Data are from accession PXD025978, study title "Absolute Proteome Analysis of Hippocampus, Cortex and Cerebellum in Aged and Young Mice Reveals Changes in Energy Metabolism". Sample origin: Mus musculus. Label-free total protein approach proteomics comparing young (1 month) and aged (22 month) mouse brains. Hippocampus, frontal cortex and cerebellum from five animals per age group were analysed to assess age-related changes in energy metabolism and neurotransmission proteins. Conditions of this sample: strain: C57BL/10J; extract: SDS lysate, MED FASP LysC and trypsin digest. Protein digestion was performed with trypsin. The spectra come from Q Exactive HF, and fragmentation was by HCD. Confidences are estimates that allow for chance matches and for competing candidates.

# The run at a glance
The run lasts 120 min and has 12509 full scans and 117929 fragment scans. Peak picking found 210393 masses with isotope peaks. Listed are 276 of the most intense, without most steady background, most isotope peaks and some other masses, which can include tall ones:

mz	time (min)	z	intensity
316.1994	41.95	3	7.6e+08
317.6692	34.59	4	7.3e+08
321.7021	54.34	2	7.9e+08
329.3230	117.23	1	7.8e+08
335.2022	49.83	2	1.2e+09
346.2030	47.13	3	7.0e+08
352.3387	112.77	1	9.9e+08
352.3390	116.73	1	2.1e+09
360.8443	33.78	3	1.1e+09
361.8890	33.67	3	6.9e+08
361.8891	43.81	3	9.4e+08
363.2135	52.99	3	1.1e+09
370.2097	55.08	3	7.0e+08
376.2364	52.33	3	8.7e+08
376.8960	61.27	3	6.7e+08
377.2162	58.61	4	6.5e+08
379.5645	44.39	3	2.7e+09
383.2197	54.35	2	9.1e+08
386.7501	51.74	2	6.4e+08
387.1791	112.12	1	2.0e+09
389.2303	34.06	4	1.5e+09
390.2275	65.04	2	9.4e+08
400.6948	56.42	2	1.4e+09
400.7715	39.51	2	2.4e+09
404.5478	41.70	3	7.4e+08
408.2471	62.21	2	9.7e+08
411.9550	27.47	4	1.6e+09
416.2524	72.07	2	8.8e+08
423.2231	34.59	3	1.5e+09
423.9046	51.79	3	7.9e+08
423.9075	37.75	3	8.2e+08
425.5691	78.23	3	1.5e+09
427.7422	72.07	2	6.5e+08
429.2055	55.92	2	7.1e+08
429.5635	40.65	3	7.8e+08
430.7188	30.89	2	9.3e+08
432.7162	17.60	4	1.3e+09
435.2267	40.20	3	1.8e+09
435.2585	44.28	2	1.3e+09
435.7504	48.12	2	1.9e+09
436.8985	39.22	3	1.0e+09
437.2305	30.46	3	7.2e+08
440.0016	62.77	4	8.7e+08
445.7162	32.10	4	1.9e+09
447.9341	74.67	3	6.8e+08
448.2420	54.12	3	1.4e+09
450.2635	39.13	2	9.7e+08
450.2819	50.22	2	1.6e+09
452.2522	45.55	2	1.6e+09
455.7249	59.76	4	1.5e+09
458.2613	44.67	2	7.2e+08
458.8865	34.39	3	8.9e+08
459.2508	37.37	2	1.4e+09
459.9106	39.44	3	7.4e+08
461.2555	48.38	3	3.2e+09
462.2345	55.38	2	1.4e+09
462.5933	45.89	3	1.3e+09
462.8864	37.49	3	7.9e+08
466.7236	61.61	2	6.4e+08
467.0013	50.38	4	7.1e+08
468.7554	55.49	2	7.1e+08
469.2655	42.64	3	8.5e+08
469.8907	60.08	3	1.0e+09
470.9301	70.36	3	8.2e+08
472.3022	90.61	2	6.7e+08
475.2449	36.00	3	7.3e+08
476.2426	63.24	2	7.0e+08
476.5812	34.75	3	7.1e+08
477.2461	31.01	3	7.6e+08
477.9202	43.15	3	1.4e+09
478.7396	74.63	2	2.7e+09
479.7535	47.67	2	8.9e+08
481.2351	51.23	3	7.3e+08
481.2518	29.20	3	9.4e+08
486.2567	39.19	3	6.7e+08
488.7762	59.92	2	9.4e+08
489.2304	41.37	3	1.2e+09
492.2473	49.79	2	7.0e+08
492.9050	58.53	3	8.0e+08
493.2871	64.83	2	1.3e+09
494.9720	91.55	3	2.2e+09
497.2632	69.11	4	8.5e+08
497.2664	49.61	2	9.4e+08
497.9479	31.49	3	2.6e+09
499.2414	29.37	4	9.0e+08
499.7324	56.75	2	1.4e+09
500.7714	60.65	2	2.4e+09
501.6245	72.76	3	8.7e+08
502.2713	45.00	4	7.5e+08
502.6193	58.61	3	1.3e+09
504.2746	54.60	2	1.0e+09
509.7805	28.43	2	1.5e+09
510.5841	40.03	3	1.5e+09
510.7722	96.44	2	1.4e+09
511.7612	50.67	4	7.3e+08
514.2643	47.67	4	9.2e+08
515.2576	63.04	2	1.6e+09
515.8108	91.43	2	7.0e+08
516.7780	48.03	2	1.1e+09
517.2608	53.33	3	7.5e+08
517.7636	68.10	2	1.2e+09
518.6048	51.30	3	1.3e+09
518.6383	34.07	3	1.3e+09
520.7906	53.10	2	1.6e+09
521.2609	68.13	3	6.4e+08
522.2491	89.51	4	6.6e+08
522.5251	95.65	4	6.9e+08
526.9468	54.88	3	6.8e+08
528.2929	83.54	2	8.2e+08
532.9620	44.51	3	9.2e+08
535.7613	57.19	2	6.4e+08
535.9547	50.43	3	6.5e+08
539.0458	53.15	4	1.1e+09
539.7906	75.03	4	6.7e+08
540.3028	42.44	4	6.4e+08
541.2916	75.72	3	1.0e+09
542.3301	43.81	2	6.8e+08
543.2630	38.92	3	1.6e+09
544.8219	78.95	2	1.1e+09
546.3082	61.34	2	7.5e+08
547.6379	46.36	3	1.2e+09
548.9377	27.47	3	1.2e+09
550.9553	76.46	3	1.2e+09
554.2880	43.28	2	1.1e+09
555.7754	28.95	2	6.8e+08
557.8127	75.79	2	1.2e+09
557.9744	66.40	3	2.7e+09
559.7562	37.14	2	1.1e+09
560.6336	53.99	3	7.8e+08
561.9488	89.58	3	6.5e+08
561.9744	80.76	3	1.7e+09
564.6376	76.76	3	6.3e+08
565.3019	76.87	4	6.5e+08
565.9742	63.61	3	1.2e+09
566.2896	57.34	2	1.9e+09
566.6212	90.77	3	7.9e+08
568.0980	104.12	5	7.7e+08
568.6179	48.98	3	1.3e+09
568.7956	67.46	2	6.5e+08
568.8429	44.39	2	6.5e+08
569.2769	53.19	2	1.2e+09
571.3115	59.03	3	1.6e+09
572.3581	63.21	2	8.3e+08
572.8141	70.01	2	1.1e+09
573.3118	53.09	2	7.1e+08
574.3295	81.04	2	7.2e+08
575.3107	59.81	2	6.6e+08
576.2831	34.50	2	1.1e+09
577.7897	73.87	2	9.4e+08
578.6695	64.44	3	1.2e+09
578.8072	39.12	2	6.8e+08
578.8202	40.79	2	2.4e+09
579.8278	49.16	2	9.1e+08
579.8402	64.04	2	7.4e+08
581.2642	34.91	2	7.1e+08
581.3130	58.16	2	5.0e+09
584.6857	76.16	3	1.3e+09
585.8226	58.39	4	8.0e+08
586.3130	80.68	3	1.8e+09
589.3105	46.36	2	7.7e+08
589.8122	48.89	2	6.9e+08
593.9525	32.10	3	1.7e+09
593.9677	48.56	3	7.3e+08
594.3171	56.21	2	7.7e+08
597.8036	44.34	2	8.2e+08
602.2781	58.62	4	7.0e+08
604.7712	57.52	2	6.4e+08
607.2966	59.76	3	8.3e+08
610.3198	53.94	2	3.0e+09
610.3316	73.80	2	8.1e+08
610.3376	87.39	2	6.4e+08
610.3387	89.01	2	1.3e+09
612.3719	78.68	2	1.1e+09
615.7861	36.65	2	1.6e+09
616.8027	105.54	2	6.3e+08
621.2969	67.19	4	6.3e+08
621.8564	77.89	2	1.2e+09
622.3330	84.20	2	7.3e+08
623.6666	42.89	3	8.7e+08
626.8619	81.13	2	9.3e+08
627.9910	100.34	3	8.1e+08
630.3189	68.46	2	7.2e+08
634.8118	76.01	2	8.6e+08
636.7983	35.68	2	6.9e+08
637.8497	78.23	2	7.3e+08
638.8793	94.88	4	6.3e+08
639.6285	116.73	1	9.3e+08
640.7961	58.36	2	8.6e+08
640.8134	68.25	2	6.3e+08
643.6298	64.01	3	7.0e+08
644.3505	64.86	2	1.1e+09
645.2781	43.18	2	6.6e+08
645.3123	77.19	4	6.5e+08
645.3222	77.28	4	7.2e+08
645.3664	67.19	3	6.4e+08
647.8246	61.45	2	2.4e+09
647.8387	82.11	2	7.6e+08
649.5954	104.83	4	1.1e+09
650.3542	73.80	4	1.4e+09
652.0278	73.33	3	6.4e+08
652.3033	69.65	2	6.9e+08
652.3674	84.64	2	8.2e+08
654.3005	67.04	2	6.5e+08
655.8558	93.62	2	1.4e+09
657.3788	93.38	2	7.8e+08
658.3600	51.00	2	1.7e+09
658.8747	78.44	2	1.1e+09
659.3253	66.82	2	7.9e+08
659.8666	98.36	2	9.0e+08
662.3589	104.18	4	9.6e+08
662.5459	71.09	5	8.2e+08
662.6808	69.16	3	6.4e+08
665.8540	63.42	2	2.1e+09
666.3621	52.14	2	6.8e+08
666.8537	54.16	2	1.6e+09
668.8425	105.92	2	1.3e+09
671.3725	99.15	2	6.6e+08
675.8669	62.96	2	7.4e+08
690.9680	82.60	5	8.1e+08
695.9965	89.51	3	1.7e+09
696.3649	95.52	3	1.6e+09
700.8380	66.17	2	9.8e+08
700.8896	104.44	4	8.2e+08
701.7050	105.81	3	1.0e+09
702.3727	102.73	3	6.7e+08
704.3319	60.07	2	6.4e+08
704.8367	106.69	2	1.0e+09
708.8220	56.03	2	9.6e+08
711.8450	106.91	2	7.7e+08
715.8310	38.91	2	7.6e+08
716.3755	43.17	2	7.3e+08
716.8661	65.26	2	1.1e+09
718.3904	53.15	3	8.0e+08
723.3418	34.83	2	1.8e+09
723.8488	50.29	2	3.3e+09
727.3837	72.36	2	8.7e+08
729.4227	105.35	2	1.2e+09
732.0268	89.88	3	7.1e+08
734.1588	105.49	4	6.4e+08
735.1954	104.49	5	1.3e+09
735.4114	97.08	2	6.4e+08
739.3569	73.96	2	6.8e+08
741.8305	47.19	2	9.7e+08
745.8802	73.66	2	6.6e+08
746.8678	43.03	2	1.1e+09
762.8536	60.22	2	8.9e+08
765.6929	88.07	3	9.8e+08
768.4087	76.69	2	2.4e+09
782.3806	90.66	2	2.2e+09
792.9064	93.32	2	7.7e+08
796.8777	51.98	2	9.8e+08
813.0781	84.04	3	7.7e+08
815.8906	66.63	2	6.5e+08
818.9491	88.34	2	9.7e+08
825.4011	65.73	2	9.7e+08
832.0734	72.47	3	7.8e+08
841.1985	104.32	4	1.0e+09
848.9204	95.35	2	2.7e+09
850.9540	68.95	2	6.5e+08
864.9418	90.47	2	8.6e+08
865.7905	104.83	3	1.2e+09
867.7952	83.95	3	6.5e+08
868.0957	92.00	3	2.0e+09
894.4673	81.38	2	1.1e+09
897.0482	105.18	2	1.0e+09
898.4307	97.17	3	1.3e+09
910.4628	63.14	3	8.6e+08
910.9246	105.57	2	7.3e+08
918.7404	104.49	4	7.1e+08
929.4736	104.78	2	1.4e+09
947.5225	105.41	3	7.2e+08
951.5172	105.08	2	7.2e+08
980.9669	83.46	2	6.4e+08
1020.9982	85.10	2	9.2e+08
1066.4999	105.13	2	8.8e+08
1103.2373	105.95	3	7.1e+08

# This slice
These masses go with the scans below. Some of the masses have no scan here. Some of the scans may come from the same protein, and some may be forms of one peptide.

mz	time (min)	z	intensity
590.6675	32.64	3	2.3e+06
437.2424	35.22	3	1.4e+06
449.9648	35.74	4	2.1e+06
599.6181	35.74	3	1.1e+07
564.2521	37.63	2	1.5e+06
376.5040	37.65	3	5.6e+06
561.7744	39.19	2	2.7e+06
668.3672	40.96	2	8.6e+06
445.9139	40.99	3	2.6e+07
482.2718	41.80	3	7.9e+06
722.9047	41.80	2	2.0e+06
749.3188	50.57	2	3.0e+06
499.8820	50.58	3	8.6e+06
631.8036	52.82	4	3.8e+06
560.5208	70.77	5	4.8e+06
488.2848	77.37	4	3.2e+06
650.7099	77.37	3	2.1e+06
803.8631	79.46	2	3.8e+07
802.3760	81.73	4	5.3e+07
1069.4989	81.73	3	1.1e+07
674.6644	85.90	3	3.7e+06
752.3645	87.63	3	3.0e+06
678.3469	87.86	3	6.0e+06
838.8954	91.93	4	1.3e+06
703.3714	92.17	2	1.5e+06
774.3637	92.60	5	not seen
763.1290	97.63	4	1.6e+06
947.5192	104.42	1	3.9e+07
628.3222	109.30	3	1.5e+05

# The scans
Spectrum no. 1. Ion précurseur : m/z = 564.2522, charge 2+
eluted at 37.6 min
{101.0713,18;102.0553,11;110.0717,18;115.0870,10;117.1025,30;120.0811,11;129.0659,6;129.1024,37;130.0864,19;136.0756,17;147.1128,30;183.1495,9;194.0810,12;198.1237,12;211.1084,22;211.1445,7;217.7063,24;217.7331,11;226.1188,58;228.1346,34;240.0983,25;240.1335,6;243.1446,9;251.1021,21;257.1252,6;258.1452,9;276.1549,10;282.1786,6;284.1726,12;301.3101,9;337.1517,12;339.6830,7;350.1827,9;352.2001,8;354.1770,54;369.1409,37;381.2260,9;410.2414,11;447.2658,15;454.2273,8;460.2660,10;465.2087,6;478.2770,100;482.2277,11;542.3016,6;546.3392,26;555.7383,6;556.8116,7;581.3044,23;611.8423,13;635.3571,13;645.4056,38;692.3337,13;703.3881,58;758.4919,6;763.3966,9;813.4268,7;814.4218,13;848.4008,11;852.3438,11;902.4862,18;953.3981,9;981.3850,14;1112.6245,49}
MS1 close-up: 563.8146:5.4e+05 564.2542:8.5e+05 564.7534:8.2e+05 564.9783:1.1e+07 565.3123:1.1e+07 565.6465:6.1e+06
Candidates, best first:
1) FGIRCDGCEK 0.60
Labelled peaks: 147.1128 y1, 276.1549 y2, 852.3438 b8, 981.3850 b9, 129.1024 y1-H2O, 130.0864 y1-NH3, 258.1452 y2-H2O, 953.3981 a9, 555.7383 p-NH3++, 102.0553 immonium E, 120.0811 immonium F
Likely co-fragmented peptide: VQPQQPLAQPQPPHK/3 at m/z 564.98, with 228.1346 b2, 284.1726 y2, 381.2260 y3, 478.2770 y4, 581.3044 b5, 703.3881 y6, 902.4862 y8, 1112.6245 y10

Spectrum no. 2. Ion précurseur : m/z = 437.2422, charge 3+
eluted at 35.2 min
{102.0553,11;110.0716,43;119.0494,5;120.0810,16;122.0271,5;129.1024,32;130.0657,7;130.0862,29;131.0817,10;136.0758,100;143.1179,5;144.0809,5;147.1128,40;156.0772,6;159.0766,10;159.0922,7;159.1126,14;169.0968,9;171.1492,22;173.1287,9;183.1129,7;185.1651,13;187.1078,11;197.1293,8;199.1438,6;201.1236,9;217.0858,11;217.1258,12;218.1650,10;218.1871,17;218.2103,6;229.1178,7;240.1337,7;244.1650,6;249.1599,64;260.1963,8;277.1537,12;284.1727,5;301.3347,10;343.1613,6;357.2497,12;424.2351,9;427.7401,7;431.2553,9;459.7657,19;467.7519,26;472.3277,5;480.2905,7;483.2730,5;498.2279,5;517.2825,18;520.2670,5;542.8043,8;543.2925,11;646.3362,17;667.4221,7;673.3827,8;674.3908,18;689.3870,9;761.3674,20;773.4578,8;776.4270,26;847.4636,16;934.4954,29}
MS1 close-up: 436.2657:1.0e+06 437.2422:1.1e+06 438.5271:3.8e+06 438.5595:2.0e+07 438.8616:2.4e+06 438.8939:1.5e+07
Candidates, best first:
1) YIVSASGDRTIK 0.99
Labelled peaks: 147.1128 y1, 260.1963 y2, 689.3870 y6, 776.4270 y7, 847.4636 y8, 424.2351 y8++, 934.4954 y9, 467.7519 y9++, 517.2825 y10++, 277.1537 b2, 129.1024 y1-H2O, 130.0862 y1-NH3, 249.1599 a2, 131.0817 internal SA-CO, 159.0766 internal SA, 159.1126 internal VS-CO, 169.0968 internal VS-H2O, 187.1078 internal VS, 136.0758 immonium Y

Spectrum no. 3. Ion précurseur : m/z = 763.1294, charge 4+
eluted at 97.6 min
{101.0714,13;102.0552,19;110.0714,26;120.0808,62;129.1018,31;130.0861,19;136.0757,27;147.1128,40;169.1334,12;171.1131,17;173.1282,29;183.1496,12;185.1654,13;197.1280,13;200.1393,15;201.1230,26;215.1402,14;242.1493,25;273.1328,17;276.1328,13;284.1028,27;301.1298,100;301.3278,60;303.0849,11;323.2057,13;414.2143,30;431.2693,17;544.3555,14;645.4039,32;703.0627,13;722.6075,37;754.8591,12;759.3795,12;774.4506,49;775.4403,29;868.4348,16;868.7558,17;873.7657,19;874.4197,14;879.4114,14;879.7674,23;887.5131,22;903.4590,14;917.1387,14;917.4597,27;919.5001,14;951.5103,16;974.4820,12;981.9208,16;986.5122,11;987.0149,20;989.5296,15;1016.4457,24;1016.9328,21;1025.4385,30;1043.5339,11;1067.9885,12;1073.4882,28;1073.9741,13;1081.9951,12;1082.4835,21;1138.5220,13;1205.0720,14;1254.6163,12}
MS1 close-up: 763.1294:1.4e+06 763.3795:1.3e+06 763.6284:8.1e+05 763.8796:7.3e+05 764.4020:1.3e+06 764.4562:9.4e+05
Candidates, best first:
1) YHIQVCTTTPCM[Oxidation]LRD[Dehydrated]SDSILETLQRK 0.10
2) YHIQVCTTTPCM[Oxidation]LRDSD[Dehydrated]SILETLQRK 0.10
3) YHIQVCT[Dehydrated]TTPCM[Oxidation]LRDSDSILETLQRK 0.05
4) YHIQVCTT[Dehydrated]TPCM[Oxidation]LRDSDSILETLQRK 0.05
Labelled peaks (first sequence): 147.1128 y1, 431.2693 y3, 544.3555 y4, 645.4039 y5, 323.2057 y5++, 774.4506 y6, 1205.0720 y21++, 1254.6163 y22++, 917.1387 y24+++, 301.1298 b2, 414.2143 b3, 981.9208 b17++, 1025.4385 b18++, 1081.9951 b19++, 1138.5220 b20++, 129.1018 y1-H2O, 130.0861 y1-NH3, 1043.5339 y18-H2O++, 1016.4457 b18-H2O++, 1016.9328 b18-NH3++, 1073.4882 b19-NH3++, 273.1328 a2, 173.1282 internal SI-CO, 197.1280 internal TL-H2O, 201.1230 internal SI, 215.1402 internal TL, 242.1493 internal IQ, 101.0714 immonium Q, 102.0552 immonium E, 110.0714 immonium H, 136.0757 immonium Y

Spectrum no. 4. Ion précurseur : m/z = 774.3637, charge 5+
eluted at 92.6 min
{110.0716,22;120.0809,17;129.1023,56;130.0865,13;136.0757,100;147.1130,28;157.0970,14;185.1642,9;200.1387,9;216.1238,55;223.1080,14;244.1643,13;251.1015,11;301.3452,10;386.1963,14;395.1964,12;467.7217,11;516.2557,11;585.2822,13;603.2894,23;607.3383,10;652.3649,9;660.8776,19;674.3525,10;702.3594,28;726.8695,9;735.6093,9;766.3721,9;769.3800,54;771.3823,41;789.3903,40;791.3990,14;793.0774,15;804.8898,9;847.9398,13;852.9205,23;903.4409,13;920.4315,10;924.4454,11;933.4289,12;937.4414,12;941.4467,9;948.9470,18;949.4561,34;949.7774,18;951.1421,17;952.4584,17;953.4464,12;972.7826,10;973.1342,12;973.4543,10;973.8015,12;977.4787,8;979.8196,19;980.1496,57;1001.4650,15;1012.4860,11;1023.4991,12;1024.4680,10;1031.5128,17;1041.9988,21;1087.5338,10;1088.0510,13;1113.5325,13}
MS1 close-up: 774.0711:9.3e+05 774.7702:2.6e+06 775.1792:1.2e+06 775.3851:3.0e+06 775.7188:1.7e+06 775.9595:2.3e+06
Candidates, best first:
1) REVMSVSYASTNLEWLHGCPPPYHTFEEPTYVK 0.90
Labelled peaks: 147.1130 y1, 607.3383 y5, 1012.4860 y8, 1113.5325 y9, 852.9205 y14++, 1001.4650 y17++, 972.7826 y25+++, 516.2557 b4, 603.2894 b5, 702.3594 b6, 789.3903 b7, 395.1964 b7++, 952.4584 b8, 1023.4991 b9, 129.1023 y1-H2O, 130.0865 y1-NH3, 585.2822 b5-H2O, 771.3823 b7-H2O, 386.1963 b7-H2O++, 467.7217 b8-H2O++, 223.1080 internal SY-CO, 251.1015 internal SY, 110.0716 immonium H, 120.0809 immonium F, 136.0757 immonium Y

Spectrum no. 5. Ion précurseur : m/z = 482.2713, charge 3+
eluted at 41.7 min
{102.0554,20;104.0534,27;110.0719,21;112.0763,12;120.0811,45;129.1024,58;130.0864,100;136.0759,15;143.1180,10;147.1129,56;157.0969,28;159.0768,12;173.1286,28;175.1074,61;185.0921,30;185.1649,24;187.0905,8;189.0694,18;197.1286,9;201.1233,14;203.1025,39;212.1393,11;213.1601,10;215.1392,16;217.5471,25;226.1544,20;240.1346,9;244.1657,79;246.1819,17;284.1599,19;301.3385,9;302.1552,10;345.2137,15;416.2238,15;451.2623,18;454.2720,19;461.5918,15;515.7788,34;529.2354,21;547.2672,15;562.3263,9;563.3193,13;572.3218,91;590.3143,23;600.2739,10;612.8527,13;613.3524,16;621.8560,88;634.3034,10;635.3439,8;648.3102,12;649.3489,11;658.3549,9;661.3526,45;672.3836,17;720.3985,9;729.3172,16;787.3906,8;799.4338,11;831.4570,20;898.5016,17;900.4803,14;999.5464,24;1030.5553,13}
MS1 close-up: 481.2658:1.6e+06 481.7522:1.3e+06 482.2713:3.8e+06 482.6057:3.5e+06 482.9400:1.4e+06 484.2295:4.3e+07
Candidates, best first:
1) TTVIEGRITETPK 0.99
Labelled peaks: 147.1129 y1, 244.1657 y2, 345.2137 y3, 451.2623 y8++, 1030.5553 y9, 515.7788 y9++, 572.3218 y10++, 621.8560 y11++, 672.3836 y12++, 203.1025 b2, 129.1024 y1-H2O, 130.0864 y1-NH3, 226.1544 y2-H2O, 563.3193 y10-H2O++, 612.8527 y11-H2O++, 185.0921 b2-H2O, 284.1599 b3-H2O, 175.1074 a2, 173.1286 internal TV-CO, 185.1649 internal VI-CO, 197.1286 internal IT-H2O, 201.1233 internal TV, 213.1601 internal VI, 215.1392 internal IT, 102.0554 immonium E, 613.3524 y11-H2O++ isotope

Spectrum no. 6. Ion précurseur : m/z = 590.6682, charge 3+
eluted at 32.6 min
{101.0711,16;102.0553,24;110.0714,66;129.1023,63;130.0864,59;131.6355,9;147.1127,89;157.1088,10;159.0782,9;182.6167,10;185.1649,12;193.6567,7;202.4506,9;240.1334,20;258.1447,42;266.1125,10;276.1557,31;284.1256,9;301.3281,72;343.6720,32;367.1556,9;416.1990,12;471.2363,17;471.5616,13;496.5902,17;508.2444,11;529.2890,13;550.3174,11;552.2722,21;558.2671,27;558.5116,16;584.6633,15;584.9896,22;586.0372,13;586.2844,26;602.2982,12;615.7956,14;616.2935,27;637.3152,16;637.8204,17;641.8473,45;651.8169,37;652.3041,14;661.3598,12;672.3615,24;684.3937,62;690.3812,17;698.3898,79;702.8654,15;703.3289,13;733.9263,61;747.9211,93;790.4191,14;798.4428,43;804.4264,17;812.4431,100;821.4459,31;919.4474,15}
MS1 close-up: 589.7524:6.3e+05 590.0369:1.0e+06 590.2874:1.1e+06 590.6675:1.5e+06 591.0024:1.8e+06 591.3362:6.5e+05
Candidates, best first:
1) RLVSSETQRPQLVEK 0.90
Labelled peaks: 147.1127 y1, 276.1557 y2, 672.3615 b6, 529.2890 b9++, 641.8473 b11++, 698.3898 b12++, 747.9211 b13++, 812.4431 b14++, 129.1023 y1-H2O, 130.0864 y1-NH3, 258.1447 y2-H2O, 798.4428 y14-H2O++, 584.6633 p-H2O+++, 584.9896 p-NH3+++, 101.0711 immonium Q, 102.0553 immonium E

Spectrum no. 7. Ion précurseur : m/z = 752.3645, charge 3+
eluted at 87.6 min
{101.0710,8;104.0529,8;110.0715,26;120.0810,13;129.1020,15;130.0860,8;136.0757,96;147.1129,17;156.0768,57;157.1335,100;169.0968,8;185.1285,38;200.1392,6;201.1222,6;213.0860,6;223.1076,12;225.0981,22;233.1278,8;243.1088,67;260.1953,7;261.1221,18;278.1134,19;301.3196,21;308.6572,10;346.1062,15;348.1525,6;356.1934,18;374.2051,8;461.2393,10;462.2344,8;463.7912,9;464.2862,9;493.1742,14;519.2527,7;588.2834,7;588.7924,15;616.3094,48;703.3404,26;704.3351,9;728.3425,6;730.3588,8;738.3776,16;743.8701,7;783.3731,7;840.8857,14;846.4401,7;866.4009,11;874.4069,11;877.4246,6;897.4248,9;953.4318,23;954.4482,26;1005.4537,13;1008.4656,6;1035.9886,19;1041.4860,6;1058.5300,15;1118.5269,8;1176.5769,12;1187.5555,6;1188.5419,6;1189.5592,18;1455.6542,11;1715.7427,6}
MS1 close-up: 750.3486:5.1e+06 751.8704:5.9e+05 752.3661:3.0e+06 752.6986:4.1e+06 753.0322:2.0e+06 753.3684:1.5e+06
Candidates, best first:
1) AIYNIDRPDMISYSPYISH 0.99
Labelled peaks: 156.0768 y1, 243.1088 y2, 356.1934 y3, 519.2527 y4, 616.3094 y5, 308.6572 y5++, 703.3404 y6, 866.4009 y7, 953.4318 y8, 783.3731 y13++, 840.8857 y14++, 897.4248 y15++, 954.4482 y16++, 1035.9886 y17++, 185.1285 b2, 462.2344 b4, 846.4401 b7, 1058.5300 b9, 1189.5592 b10, 225.0981 y2-H2O, 1041.4860 b9-NH3, 157.1335 a2, 201.1222 internal IS, 213.0860 internal PD, 233.1278 internal PY-CO, 261.1221 internal PY, 278.1134 internal YN, 348.1525 internal YSP, 374.2051 internal PYI, 461.2393 internal SPYI, 104.0529 immonium M, 110.0715 immonium H, 136.0757 immonium Y

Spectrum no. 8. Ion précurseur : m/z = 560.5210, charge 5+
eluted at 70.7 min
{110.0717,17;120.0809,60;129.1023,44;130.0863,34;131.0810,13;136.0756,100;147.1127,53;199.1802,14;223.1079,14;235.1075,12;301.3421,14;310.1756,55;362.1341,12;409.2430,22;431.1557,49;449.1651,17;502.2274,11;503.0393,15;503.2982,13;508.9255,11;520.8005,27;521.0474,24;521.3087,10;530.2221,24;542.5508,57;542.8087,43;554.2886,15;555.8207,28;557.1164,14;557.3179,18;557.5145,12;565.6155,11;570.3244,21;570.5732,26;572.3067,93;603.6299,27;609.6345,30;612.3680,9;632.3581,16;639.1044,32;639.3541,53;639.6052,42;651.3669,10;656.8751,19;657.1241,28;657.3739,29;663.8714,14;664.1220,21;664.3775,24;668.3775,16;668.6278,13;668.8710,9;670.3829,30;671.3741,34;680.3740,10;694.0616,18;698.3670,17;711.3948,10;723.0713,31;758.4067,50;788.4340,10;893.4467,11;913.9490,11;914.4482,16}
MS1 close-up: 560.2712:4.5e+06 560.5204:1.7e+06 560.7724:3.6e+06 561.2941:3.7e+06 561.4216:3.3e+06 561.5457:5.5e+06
Candidates, best first: not identified

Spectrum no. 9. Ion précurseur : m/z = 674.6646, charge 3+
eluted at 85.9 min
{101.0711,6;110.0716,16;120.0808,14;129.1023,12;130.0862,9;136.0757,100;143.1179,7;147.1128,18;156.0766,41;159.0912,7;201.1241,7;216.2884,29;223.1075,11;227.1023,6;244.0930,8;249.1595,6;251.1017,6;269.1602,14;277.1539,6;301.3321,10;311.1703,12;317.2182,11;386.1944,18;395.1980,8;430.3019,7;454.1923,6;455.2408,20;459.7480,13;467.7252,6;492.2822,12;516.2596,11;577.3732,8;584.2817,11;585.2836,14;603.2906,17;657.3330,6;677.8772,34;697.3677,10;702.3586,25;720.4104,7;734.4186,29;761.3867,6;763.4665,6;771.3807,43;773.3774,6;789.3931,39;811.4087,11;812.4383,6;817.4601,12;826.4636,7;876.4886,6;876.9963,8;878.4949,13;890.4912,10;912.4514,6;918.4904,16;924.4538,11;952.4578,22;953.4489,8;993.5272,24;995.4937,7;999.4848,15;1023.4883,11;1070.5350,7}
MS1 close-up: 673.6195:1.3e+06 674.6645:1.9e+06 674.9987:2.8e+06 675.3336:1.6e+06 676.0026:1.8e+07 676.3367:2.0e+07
Relative to scan 4, the neutral mass is about 1845.81 Da lighter. The peaks in common include scan 4's b4, b5, b6, b7, b7++, b8 and b9.
Candidates, best first:
1) REVMSVSYASTNLEWLH 0.99
Labelled peaks: 156.0766 y1, 269.1602 y2, 455.2408 y3, 584.2817 y4, 697.3677 y5, 811.4087 y6, 912.4514 y7, 999.4848 y8, 1070.5350 y9, 516.2596 b4, 603.2906 b5, 702.3586 b6, 789.3931 b7, 395.1980 b7++, 952.4578 b8, 1023.4883 b9, 585.2836 b5-H2O, 771.3807 b7-H2O, 386.1944 b7-H2O++, 467.7252 b8-H2O++, 924.4538 a8, 995.4937 a9, 223.1075 internal SY-CO, 251.1017 internal SY, 110.0716 immonium H, 136.0757 immonium Y, 159.0912 immonium W

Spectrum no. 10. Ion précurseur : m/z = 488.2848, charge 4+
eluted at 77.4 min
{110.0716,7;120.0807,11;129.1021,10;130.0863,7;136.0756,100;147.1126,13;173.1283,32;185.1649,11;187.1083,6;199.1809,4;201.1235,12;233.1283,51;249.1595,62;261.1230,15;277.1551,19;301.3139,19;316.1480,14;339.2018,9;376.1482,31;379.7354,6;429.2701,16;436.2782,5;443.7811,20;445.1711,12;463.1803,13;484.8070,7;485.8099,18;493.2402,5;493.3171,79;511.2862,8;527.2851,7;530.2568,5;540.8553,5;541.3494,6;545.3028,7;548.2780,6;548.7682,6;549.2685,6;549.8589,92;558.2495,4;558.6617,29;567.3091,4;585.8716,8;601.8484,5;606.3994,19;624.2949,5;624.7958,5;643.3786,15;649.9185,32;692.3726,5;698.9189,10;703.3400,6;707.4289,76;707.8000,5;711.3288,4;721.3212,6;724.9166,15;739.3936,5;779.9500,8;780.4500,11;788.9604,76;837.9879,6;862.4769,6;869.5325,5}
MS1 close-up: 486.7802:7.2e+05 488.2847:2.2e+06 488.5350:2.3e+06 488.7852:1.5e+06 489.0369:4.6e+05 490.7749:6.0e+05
Candidates, best first:
1) IYPYDSLIVTNRIRVK 0.99
Labelled peaks: 147.1126 y1, 443.7811 y7++, 493.3171 y8++, 549.8589 y9++, 606.3994 y10++, 649.9185 y11++, 707.4289 y12++, 788.9604 y13++, 558.6617 y14+++, 277.1551 b2, 129.1021 y1-H2O, 130.0863 y1-NH3, 869.5325 y7-NH3, 484.8070 y8-NH3++, 540.8553 y9-H2O++, 541.3494 y9-NH3++, 698.9189 y12-NH3++, 779.9500 y13-H2O++, 780.4500 y13-NH3++, 721.3212 b6-H2O, 249.1595 a2, 173.1283 internal SL-CO, 201.1235 internal SL, 233.1283 internal YP-CO, 261.1230 internal YP, 316.1480 internal DSL, 376.1482 internal PYD, 463.1803 internal PYDS, 136.0756 immonium Y

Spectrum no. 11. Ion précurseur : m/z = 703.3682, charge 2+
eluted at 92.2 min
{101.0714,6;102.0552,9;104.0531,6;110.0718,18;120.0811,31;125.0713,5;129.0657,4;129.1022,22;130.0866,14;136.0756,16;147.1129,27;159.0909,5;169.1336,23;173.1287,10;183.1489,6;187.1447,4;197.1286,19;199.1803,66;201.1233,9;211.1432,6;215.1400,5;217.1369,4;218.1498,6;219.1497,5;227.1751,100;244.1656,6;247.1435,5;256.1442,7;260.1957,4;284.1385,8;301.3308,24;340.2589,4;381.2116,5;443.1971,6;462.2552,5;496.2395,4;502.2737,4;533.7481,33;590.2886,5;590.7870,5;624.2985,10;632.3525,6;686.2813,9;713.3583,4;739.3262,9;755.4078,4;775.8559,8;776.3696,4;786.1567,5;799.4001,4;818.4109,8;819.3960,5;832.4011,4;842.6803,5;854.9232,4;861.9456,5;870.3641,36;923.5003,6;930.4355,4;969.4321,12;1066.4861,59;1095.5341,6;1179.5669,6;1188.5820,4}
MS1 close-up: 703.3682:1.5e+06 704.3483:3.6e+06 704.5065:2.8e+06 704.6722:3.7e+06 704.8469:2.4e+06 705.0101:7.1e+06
Candidates, best first:
1) LLLPVMDQDYAK 0.90
Labelled peaks: 147.1129 y1, 218.1498 y2, 381.2116 y3, 496.2395 y4, 624.2985 y5, 739.3262 y6, 870.3641 y7, 969.4321 y8, 1066.4861 y9, 533.7481 y9++, 1179.5669 y10, 590.2886 y10++, 227.1751 b2, 340.2589 b3, 129.1022 y1-H2O, 130.0866 y1-NH3, 201.1233 y2-NH3, 199.1803 a2, 169.1336 internal PV-CO, 183.1489 internal LP-CO, 197.1286 internal PV, 211.1432 internal LP, 443.1971 internal PVMD, 686.2813 internal PVMDQD, 101.0714 immonium Q, 104.0531 immonium M, 136.0756 immonium Y, 590.7870 y10++ isotope

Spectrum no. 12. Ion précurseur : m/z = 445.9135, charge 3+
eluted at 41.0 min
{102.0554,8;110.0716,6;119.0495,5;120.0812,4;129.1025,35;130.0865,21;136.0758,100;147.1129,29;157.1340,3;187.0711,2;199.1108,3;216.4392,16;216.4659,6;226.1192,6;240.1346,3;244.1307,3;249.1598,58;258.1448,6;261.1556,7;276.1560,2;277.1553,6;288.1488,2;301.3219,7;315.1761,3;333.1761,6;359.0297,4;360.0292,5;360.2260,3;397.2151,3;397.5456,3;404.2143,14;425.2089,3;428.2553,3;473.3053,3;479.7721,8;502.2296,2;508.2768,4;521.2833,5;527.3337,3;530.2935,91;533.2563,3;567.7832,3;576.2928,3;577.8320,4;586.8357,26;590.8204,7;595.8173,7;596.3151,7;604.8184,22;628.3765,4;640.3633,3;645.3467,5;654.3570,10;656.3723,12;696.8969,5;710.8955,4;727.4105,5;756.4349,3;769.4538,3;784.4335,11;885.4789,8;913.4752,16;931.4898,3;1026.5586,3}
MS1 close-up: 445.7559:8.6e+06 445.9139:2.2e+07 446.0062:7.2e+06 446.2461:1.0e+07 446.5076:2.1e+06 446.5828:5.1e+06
Candidates, best first:
1) YITGRVLEAGEK 0.99
Labelled peaks: 147.1129 y1, 276.1560 y2, 333.1761 y3, 404.2143 y4, 533.2563 y5, 479.7721 y9++, 530.2935 y10++, 586.8357 y11++, 277.1553 b2, 129.1025 y1-H2O, 130.0865 y1-NH3, 258.1448 y2-H2O, 521.2833 y10-H2O++, 577.8320 y11-H2O++, 249.1598 a2, 187.0711 internal GE, 315.1761 internal TGR, 102.0554 immonium E, 136.0758 immonium Y

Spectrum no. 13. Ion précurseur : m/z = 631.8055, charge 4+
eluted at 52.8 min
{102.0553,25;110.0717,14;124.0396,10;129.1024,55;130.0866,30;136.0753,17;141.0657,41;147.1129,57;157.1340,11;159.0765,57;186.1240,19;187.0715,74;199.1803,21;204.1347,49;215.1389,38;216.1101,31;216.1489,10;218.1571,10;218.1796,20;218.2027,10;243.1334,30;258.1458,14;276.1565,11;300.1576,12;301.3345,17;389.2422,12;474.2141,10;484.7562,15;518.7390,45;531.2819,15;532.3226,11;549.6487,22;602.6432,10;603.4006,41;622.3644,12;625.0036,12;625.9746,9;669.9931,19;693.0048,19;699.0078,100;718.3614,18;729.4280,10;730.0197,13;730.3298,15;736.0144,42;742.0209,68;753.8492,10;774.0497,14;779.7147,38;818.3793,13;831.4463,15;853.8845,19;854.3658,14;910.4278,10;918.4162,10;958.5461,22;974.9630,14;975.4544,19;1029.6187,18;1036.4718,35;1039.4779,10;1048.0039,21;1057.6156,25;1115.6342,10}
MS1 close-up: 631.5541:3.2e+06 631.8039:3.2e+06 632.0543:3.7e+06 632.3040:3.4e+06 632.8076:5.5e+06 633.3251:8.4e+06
Candidates, best first: unknown

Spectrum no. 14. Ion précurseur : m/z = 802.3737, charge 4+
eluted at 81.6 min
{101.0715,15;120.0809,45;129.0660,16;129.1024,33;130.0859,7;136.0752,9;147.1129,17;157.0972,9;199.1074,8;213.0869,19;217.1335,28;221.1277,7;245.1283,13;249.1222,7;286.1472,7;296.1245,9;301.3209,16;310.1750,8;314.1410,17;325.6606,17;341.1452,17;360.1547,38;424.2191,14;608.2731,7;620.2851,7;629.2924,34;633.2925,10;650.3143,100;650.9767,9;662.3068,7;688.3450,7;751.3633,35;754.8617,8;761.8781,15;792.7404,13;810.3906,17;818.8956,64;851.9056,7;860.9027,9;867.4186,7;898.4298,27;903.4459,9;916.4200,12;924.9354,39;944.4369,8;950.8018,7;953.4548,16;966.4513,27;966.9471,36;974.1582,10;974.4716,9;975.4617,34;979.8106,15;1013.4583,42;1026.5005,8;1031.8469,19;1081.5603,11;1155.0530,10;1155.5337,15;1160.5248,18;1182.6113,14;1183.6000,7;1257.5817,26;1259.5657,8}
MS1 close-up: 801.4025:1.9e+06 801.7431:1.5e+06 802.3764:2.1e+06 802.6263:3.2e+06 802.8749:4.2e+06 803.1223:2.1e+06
Candidates, best first:
1) GAGGALFVHRDTPENNPDTPFDFTPENYK 0.99
Labelled peaks: 147.1129 y1, 310.1750 y2, 424.2191 y3, 650.3143 y5, 325.6606 y5++, 751.3633 y6, 898.4298 y7, 1013.4583 y8, 1160.5248 y9, 1257.5817 y10, 629.2924 y10++, 129.0660 b2, 1081.5603 b11, 1182.6113 b12, 761.8781 b15++, 818.8956 b16++, 867.4186 b17++, 924.9354 b18++, 975.4617 b19++, 966.4513 b27+++, 129.1024 y1-H2O, 130.0859 y1-NH3, 633.2925 y5-NH3, 620.2851 y10-H2O++, 810.3906 b16-NH3++, 916.4200 b18-NH3++, 966.9471 b19-NH3++, 101.0715 a2, 199.1074 internal TP, 213.0869 internal PD, 217.1335 internal PF-CO, 221.1277 internal FT-CO, 245.1283 internal PF, 249.1222 internal FT, 341.1452 internal PEN, 360.1547 internal PFD, 608.2731 internal PFDFT, 120.0809 immonium F, 136.0752 immonium Y

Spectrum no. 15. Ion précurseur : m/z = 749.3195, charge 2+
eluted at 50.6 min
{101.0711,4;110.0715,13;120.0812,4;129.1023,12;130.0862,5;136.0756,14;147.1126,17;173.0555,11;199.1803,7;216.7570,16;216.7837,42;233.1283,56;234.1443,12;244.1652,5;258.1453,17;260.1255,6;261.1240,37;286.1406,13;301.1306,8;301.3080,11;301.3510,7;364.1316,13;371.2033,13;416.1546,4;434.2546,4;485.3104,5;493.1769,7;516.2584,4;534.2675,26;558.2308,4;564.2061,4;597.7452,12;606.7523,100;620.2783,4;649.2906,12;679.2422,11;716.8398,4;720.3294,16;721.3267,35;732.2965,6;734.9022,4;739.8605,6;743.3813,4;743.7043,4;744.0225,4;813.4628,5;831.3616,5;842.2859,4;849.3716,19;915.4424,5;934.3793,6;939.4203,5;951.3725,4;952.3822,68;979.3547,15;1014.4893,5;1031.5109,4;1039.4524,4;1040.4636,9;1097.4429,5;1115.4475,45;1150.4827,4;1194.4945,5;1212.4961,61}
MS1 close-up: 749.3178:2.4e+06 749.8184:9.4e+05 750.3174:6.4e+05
Candidates, best first:
1) DGLPYCEADYHSK 0.99
Labelled peaks: 147.1126 y1, 234.1443 y2, 371.2033 y3, 534.2675 y4, 649.2906 y5, 720.3294 y6, 849.3716 y7, 952.3822 y8, 1115.4475 y9, 558.2308 y9++, 1212.4961 y10, 606.7523 y10++, 173.0555 b2, 286.1406 b3, 129.1023 y1-H2O, 130.0862 y1-NH3, 516.2584 y4-H2O, 831.3616 y7-H2O, 934.3793 y8-H2O, 1097.4429 y9-H2O, 1194.4945 y10-H2O, 597.7452 y10-H2O++, 258.1453 a3, 233.1283 internal PY-CO, 261.1240 internal PY, 301.1306 internal YH, 364.1316 internal PYC, 416.1546 internal DYH, 493.1769 internal PYCE, 679.2422 internal PYCEAD, 110.0715 immonium H, 136.0756 immonium Y

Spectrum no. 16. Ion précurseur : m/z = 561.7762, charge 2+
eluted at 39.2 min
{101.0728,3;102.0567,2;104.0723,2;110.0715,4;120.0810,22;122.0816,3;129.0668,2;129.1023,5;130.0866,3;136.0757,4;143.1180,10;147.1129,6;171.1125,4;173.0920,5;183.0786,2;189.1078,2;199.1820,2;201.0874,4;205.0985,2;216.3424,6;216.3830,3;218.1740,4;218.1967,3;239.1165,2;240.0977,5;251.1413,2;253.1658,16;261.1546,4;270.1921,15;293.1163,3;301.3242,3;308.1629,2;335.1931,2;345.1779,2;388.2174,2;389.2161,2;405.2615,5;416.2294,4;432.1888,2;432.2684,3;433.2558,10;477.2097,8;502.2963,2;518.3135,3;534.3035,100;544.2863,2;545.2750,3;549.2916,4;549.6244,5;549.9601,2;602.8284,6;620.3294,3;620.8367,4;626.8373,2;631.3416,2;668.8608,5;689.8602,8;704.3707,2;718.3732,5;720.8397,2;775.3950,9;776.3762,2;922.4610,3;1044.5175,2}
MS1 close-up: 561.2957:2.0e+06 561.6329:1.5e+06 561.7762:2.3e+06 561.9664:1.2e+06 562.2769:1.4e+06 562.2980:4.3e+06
Candidates, best first:
1) EAFGSELQNK 0.99
Labelled peaks: 147.1129 y1, 261.1546 y2, 389.2161 y3, 502.2963 y4, 631.3416 y5, 718.3732 y6, 775.3950 y7, 922.4610 y8, 201.0874 b2, 129.1023 y1-H2O, 130.0866 y1-NH3, 183.0786 b2-H2O, 102.0567 a1, 173.0920 a2, 120.0810 immonium F

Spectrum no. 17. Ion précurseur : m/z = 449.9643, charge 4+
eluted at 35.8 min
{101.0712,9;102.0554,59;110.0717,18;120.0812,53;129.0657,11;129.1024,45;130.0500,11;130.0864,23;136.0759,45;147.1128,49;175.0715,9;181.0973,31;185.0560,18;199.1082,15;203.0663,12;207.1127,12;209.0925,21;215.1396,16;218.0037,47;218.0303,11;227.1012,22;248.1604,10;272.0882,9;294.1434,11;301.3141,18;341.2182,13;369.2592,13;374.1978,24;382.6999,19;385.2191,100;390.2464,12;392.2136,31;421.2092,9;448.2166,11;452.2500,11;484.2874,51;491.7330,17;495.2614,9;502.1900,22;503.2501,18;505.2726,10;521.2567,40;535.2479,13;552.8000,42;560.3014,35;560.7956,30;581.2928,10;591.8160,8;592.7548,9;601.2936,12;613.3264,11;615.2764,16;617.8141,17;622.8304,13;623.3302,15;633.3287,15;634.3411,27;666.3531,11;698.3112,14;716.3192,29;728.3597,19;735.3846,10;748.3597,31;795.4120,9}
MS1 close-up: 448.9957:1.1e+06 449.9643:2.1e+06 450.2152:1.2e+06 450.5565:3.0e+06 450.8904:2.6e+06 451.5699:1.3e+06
Candidates, best first:
1) RLDVEDSSFDQDSRK 0.99
Labelled peaks: 147.1128 y1, 390.2464 y3, 505.2726 y4, 633.3287 y5, 748.3597 y6, 448.2166 y7++, 491.7330 y8++, 535.2479 y9++, 385.2191 b3, 484.2874 b4, 613.3264 b5, 728.3597 b6, 129.1024 y1-H2O, 130.0864 y1-NH3, 698.3112 y12-NH3++, 101.0712 immonium Q, 102.0554 immonium E, 120.0812 immonium F
Likely co-fragmented peptide: DDDRITLEGSTK/3 at m/z 450.56, with 248.1604 y2, 392.2136 y4, 502.1900 b4, 521.2567 y5, 615.2764 b5, 634.3411 y6, 716.3192 b6, 735.3846 y7

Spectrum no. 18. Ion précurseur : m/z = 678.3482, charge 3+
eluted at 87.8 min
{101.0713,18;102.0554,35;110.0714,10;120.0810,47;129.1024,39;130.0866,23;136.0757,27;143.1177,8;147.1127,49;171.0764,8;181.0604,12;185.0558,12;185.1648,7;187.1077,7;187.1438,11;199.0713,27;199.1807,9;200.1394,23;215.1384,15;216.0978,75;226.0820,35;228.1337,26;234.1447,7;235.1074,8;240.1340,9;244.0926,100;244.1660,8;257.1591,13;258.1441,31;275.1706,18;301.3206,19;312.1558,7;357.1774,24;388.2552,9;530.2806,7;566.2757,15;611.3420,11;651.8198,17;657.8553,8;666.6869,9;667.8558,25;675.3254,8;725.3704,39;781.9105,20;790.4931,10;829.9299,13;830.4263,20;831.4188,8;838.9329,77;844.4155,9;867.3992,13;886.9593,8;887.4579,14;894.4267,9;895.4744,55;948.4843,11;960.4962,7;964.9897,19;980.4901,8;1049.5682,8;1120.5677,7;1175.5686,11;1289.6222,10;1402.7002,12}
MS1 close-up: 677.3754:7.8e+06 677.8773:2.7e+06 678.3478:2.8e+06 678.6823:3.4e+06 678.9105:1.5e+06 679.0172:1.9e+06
Candidates, best first:
1) NEINIDTLARDEFNLQK 0.99
Labelled peaks: 147.1127 y1, 275.1706 y2, 388.2552 y3, 1120.5677 y9, 667.8558 y11++, 725.3704 y12++, 781.9105 y13++, 838.9329 y14++, 895.4744 y15++, 244.0926 b2, 357.1774 b3, 129.1024 y1-H2O, 130.0866 y1-NH3, 257.1591 y2-H2O, 258.1441 y2-NH3, 829.9299 y14-H2O++, 830.4263 y14-NH3++, 886.9593 y15-NH3++, 226.0820 b2-H2O, 216.0978 a2, 187.1438 internal TL-CO, 200.1394 internal IN-CO, 215.1384 internal TL, 228.1337 internal IN, 101.0713 immonium Q, 102.0554 immonium E, 120.0810 immonium F, 887.4579 y15-NH3++ isotope

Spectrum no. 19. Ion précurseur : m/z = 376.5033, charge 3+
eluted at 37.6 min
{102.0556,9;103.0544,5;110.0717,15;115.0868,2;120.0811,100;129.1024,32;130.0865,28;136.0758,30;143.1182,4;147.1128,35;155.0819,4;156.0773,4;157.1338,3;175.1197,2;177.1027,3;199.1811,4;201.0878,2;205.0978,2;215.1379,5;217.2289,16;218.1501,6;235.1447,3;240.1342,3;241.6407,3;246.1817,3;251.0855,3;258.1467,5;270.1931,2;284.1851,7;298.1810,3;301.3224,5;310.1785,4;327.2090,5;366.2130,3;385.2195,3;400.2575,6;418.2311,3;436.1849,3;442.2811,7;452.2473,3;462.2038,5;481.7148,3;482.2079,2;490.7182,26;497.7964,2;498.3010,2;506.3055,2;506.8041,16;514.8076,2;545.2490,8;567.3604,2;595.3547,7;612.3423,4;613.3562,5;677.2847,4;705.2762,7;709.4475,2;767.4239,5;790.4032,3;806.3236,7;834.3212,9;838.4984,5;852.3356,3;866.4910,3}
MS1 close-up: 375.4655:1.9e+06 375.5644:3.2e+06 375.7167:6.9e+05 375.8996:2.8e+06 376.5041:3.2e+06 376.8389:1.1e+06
Candidates, best first:
1) FGIRCDGCEK 0.98
Labelled peaks: 147.1128 y1, 436.1849 y4, 462.2038 y8++, 490.7182 y9++, 205.0978 b2, 852.3356 b8, 129.1024 y1-H2O, 130.0865 y1-NH3, 258.1467 y2-H2O, 481.7148 y9-H2O++, 482.2079 y9-NH3++, 177.1027 a2, 270.1931 internal IR, 102.0556 immonium E, 120.0811 immonium F

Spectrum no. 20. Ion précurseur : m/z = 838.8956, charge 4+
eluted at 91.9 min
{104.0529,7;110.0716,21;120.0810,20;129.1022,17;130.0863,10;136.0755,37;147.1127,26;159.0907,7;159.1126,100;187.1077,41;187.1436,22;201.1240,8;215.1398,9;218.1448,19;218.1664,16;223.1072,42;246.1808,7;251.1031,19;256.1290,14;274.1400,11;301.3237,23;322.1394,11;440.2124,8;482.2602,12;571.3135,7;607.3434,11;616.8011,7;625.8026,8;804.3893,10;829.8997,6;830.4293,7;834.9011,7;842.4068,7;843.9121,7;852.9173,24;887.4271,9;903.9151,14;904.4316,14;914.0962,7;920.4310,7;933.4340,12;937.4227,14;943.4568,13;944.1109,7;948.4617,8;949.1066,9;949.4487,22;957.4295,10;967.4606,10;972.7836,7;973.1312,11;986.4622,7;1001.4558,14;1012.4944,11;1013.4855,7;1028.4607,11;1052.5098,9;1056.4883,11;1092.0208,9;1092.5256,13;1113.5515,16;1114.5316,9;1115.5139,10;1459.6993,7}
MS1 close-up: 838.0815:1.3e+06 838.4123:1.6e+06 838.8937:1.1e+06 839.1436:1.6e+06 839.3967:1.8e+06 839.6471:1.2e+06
Against scan 4, this peptide measures about 515.23 Da lighter. Recurring here: that scan's y1, y5, y8, y9, y14++, y17++ and y25+++.
Candidates, best first:
1) SVSYASTNLEWLHGCPPPYHTFEEPTYVK 0.99
Labelled peaks: 147.1127 y1, 246.1808 y2, 607.3434 y5, 1012.4944 y8, 1113.5515 y9, 625.8026 y10++, 804.3893 y13++, 852.9173 y14++, 904.4316 y15++, 1001.4558 y17++, 949.1066 y24+++, 972.7836 y25+++, 187.1077 b2, 274.1400 b3, 129.1022 y1-H2O, 130.0863 y1-NH3, 616.8011 y10-H2O++, 843.9121 y14-H2O++, 256.1290 b3-H2O, 159.1126 a2, 223.1072 internal SY-CO, 251.1031 internal SY, 322.1394 internal SYA, 110.0716 immonium H, 120.0810 immonium F, 136.0755 immonium Y, 159.0907 immonium W, 949.4487 y24+++ isotope

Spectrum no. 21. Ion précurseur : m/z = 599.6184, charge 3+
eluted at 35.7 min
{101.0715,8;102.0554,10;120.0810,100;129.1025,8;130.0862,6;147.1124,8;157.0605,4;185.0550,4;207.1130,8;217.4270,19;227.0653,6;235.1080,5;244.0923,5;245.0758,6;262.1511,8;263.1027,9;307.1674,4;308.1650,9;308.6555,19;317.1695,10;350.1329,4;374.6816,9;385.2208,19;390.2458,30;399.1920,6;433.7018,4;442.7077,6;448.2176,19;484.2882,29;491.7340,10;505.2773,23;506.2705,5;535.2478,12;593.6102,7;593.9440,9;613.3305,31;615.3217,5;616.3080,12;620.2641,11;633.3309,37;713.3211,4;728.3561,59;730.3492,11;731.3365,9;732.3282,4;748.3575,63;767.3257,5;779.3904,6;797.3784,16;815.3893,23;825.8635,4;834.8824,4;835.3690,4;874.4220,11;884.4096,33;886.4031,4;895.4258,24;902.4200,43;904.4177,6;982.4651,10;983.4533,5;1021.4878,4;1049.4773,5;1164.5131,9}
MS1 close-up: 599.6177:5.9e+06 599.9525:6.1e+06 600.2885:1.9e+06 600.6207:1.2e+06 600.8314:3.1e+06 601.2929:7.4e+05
The same neutral mass as scan 17, at another charge and at about the same time. Shared peaks include that scan's y1, y3, y4, y5, y6, y7++, y8++ and y9++.
Candidates, best first:
1) RLDVEDSSFDQDSRK 0.99
Labelled peaks: 147.1124 y1, 390.2458 y3, 505.2773 y4, 633.3309 y5, 317.1695 y5++, 748.3575 y6, 374.6816 y6++, 895.4258 y7, 448.2176 y7++, 982.4651 y8, 491.7340 y8++, 535.2478 y9++, 385.2208 b3, 484.2882 b4, 613.3305 b5, 307.1674 b5++, 728.3561 b6, 815.3893 b7, 902.4200 b8, 1049.4773 b9, 1164.5131 b10, 825.8635 b14++, 129.1025 y1-H2O, 130.0862 y1-NH3, 615.3217 y5-H2O, 616.3080 y5-NH3, 308.1650 y5-H2O++, 308.6555 y5-NH3++, 730.3492 y6-H2O, 731.3365 y6-NH3, 797.3784 b7-H2O, 399.1920 b7-H2O++, 884.4096 b8-H2O, 442.7077 b8-H2O++, 874.4220 a8, 1021.4878 a9, 593.6102 p-H2O+++, 593.9440 p-NH3+++, 207.1130 internal SF-CO, 227.0653 internal ED-H2O, 235.1080 internal SF, 244.0923 internal DQ, 245.0758 internal ED, 263.1027 internal FD, 350.1329 internal SFD, 101.0715 immonium Q, 102.0554 immonium E, 120.0810 immonium F

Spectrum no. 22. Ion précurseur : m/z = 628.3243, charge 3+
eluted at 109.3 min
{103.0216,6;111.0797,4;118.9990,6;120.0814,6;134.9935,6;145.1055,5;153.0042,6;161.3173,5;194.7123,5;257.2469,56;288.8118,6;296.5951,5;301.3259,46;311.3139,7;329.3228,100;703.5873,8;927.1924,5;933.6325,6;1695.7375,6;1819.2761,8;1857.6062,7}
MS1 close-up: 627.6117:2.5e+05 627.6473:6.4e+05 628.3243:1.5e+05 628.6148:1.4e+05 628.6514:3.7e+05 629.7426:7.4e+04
Candidates, best first: no confident match

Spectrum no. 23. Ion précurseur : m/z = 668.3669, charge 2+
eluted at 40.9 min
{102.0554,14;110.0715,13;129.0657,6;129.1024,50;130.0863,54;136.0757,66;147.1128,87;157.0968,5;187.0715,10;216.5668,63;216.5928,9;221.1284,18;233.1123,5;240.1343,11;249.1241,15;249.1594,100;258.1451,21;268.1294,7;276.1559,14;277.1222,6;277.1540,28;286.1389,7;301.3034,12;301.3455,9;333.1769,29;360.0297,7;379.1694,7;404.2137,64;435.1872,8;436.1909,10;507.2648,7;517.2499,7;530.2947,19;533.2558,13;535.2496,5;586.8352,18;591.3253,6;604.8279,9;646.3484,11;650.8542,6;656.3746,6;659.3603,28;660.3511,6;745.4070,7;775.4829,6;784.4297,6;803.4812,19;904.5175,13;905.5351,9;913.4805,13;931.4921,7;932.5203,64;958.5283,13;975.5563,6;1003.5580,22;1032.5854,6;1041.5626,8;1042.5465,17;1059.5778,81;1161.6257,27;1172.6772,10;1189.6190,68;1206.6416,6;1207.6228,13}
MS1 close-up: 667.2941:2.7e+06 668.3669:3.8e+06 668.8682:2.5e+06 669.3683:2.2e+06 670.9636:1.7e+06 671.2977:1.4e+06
Same neutral mass as scan 12, in a different charge state and at about the same time. Recurring here: scan 12's b2, y1, y2, y3, y4, y5, y10++ and y11++.
Candidates, best first:
1) YITGRVLEAGEK 0.99
Labelled peaks: 147.1128 y1, 276.1559 y2, 333.1769 y3, 404.2137 y4, 533.2558 y5, 646.3484 y6, 745.4070 y7, 958.5283 y9, 1059.5778 y10, 530.2947 y10++, 586.8352 y11++, 277.1540 b2, 591.3253 b5, 803.4812 b7, 932.5203 b8, 1003.5580 b9, 1189.6190 b11, 129.1024 y1-H2O, 130.0863 y1-NH3, 258.1451 y2-H2O, 1041.5626 y10-H2O, 1042.5465 y10-NH3, 249.1594 a2, 775.4829 a7, 975.5563 a9, 1161.6257 a11, 659.3603 p-H2O++, 129.0657 internal AG, 187.0715 internal GE, 102.0554 immonium E, 136.0757 immonium Y

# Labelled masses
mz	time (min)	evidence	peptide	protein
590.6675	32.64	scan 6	RLVSSETQRPQLVEK	Ears2
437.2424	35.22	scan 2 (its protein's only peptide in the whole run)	YIVSASGDRTIK	Btrc (or a close relative) (rests on one peptide)
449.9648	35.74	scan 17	RLDVEDSSFDQDSRK	Ablim2
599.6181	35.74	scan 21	RLDVEDSSFDQDSRK	Ablim2
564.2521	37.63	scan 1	FGIRCDGCEK (uncertain)	Ablim2, if the peptide is right
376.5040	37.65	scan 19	FGIRCDGCEK	Ablim2
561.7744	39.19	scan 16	EAFGSELQNK	Ears2
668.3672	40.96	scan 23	YITGRVLEAGEK	Ablim2
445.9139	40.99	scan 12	YITGRVLEAGEK	Ablim2
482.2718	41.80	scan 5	TTVIEGRITETPK	Mrps18a
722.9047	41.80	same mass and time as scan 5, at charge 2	TTVIEGRITETPK	Mrps18a
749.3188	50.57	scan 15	DGLPYCEADYHSK	Ablim2
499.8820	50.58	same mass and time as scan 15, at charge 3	DGLPYCEADYHSK	Ablim2
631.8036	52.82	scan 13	not assigned	-
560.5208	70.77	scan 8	not assigned	-
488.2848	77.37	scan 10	IYPYDSLIVTNRIRVK	Ablim2
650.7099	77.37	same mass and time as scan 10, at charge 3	IYPYDSLIVTNRIRVK	Ablim2
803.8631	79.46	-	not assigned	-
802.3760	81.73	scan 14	GAGGALFVHRDTPENNPDTPFDFTPENYK	Ndufv2
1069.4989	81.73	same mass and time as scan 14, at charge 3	GAGGALFVHRDTPENNPDTPFDFTPENYK	Ndufv2
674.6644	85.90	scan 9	REVMSVSYASTNLEWLH	Mtco1
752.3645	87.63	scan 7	AIYNIDRPDMISYSPYISH	Ablim2
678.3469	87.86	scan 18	NEINIDTLARDEFNLQK	Emc1
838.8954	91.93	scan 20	SVSYASTNLEWLHGCPPPYHTFEEPTYVK	Mtco1
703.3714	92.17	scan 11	LLLPVMDQDYAK	Emc1
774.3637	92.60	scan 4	REVMSVSYASTNLEWLHGCPPPYHTFEEPTYVK	Mtco1
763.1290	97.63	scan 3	YHIQVCTTTPCM[Oxidation]LRD[Dehydrated]SDSILETLQRK (only a guess)	Ndufv2, if the peptide is right
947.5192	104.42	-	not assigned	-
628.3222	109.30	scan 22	not assigned	-

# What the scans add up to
- Scans 4, 9 and 20: 3 peptides of Cytochrome c oxidase subunit 1 (Mtco1, P00397). These scans cover residues 480-512 of its 514 residues.
- Scans 6 and 16: 2 peptides of Nondiscriminating glutamyl-tRNA synthetase EARS2, mitochondrial (Ears2, Q9CXJ1). These scans cover residues 361-375 and 382-391 of its 523 residues.
- Scans 7, 10, 12, 15, 17, 19, 21 and 23: 6 peptides of Actin-binding LIM protein 2 (Ablim2, Q8BL65). These scans cover residues 195-229, 321-339, 446-460 and 549-564 of its 612 residues. Scan 1 may belong here too.
- Scans 11 and 18: 2 peptides of ER membrane protein complex subunit 1 (Emc1, Q8C7X2). These scans cover residues 522-538 and 631-642 of its 997 residues.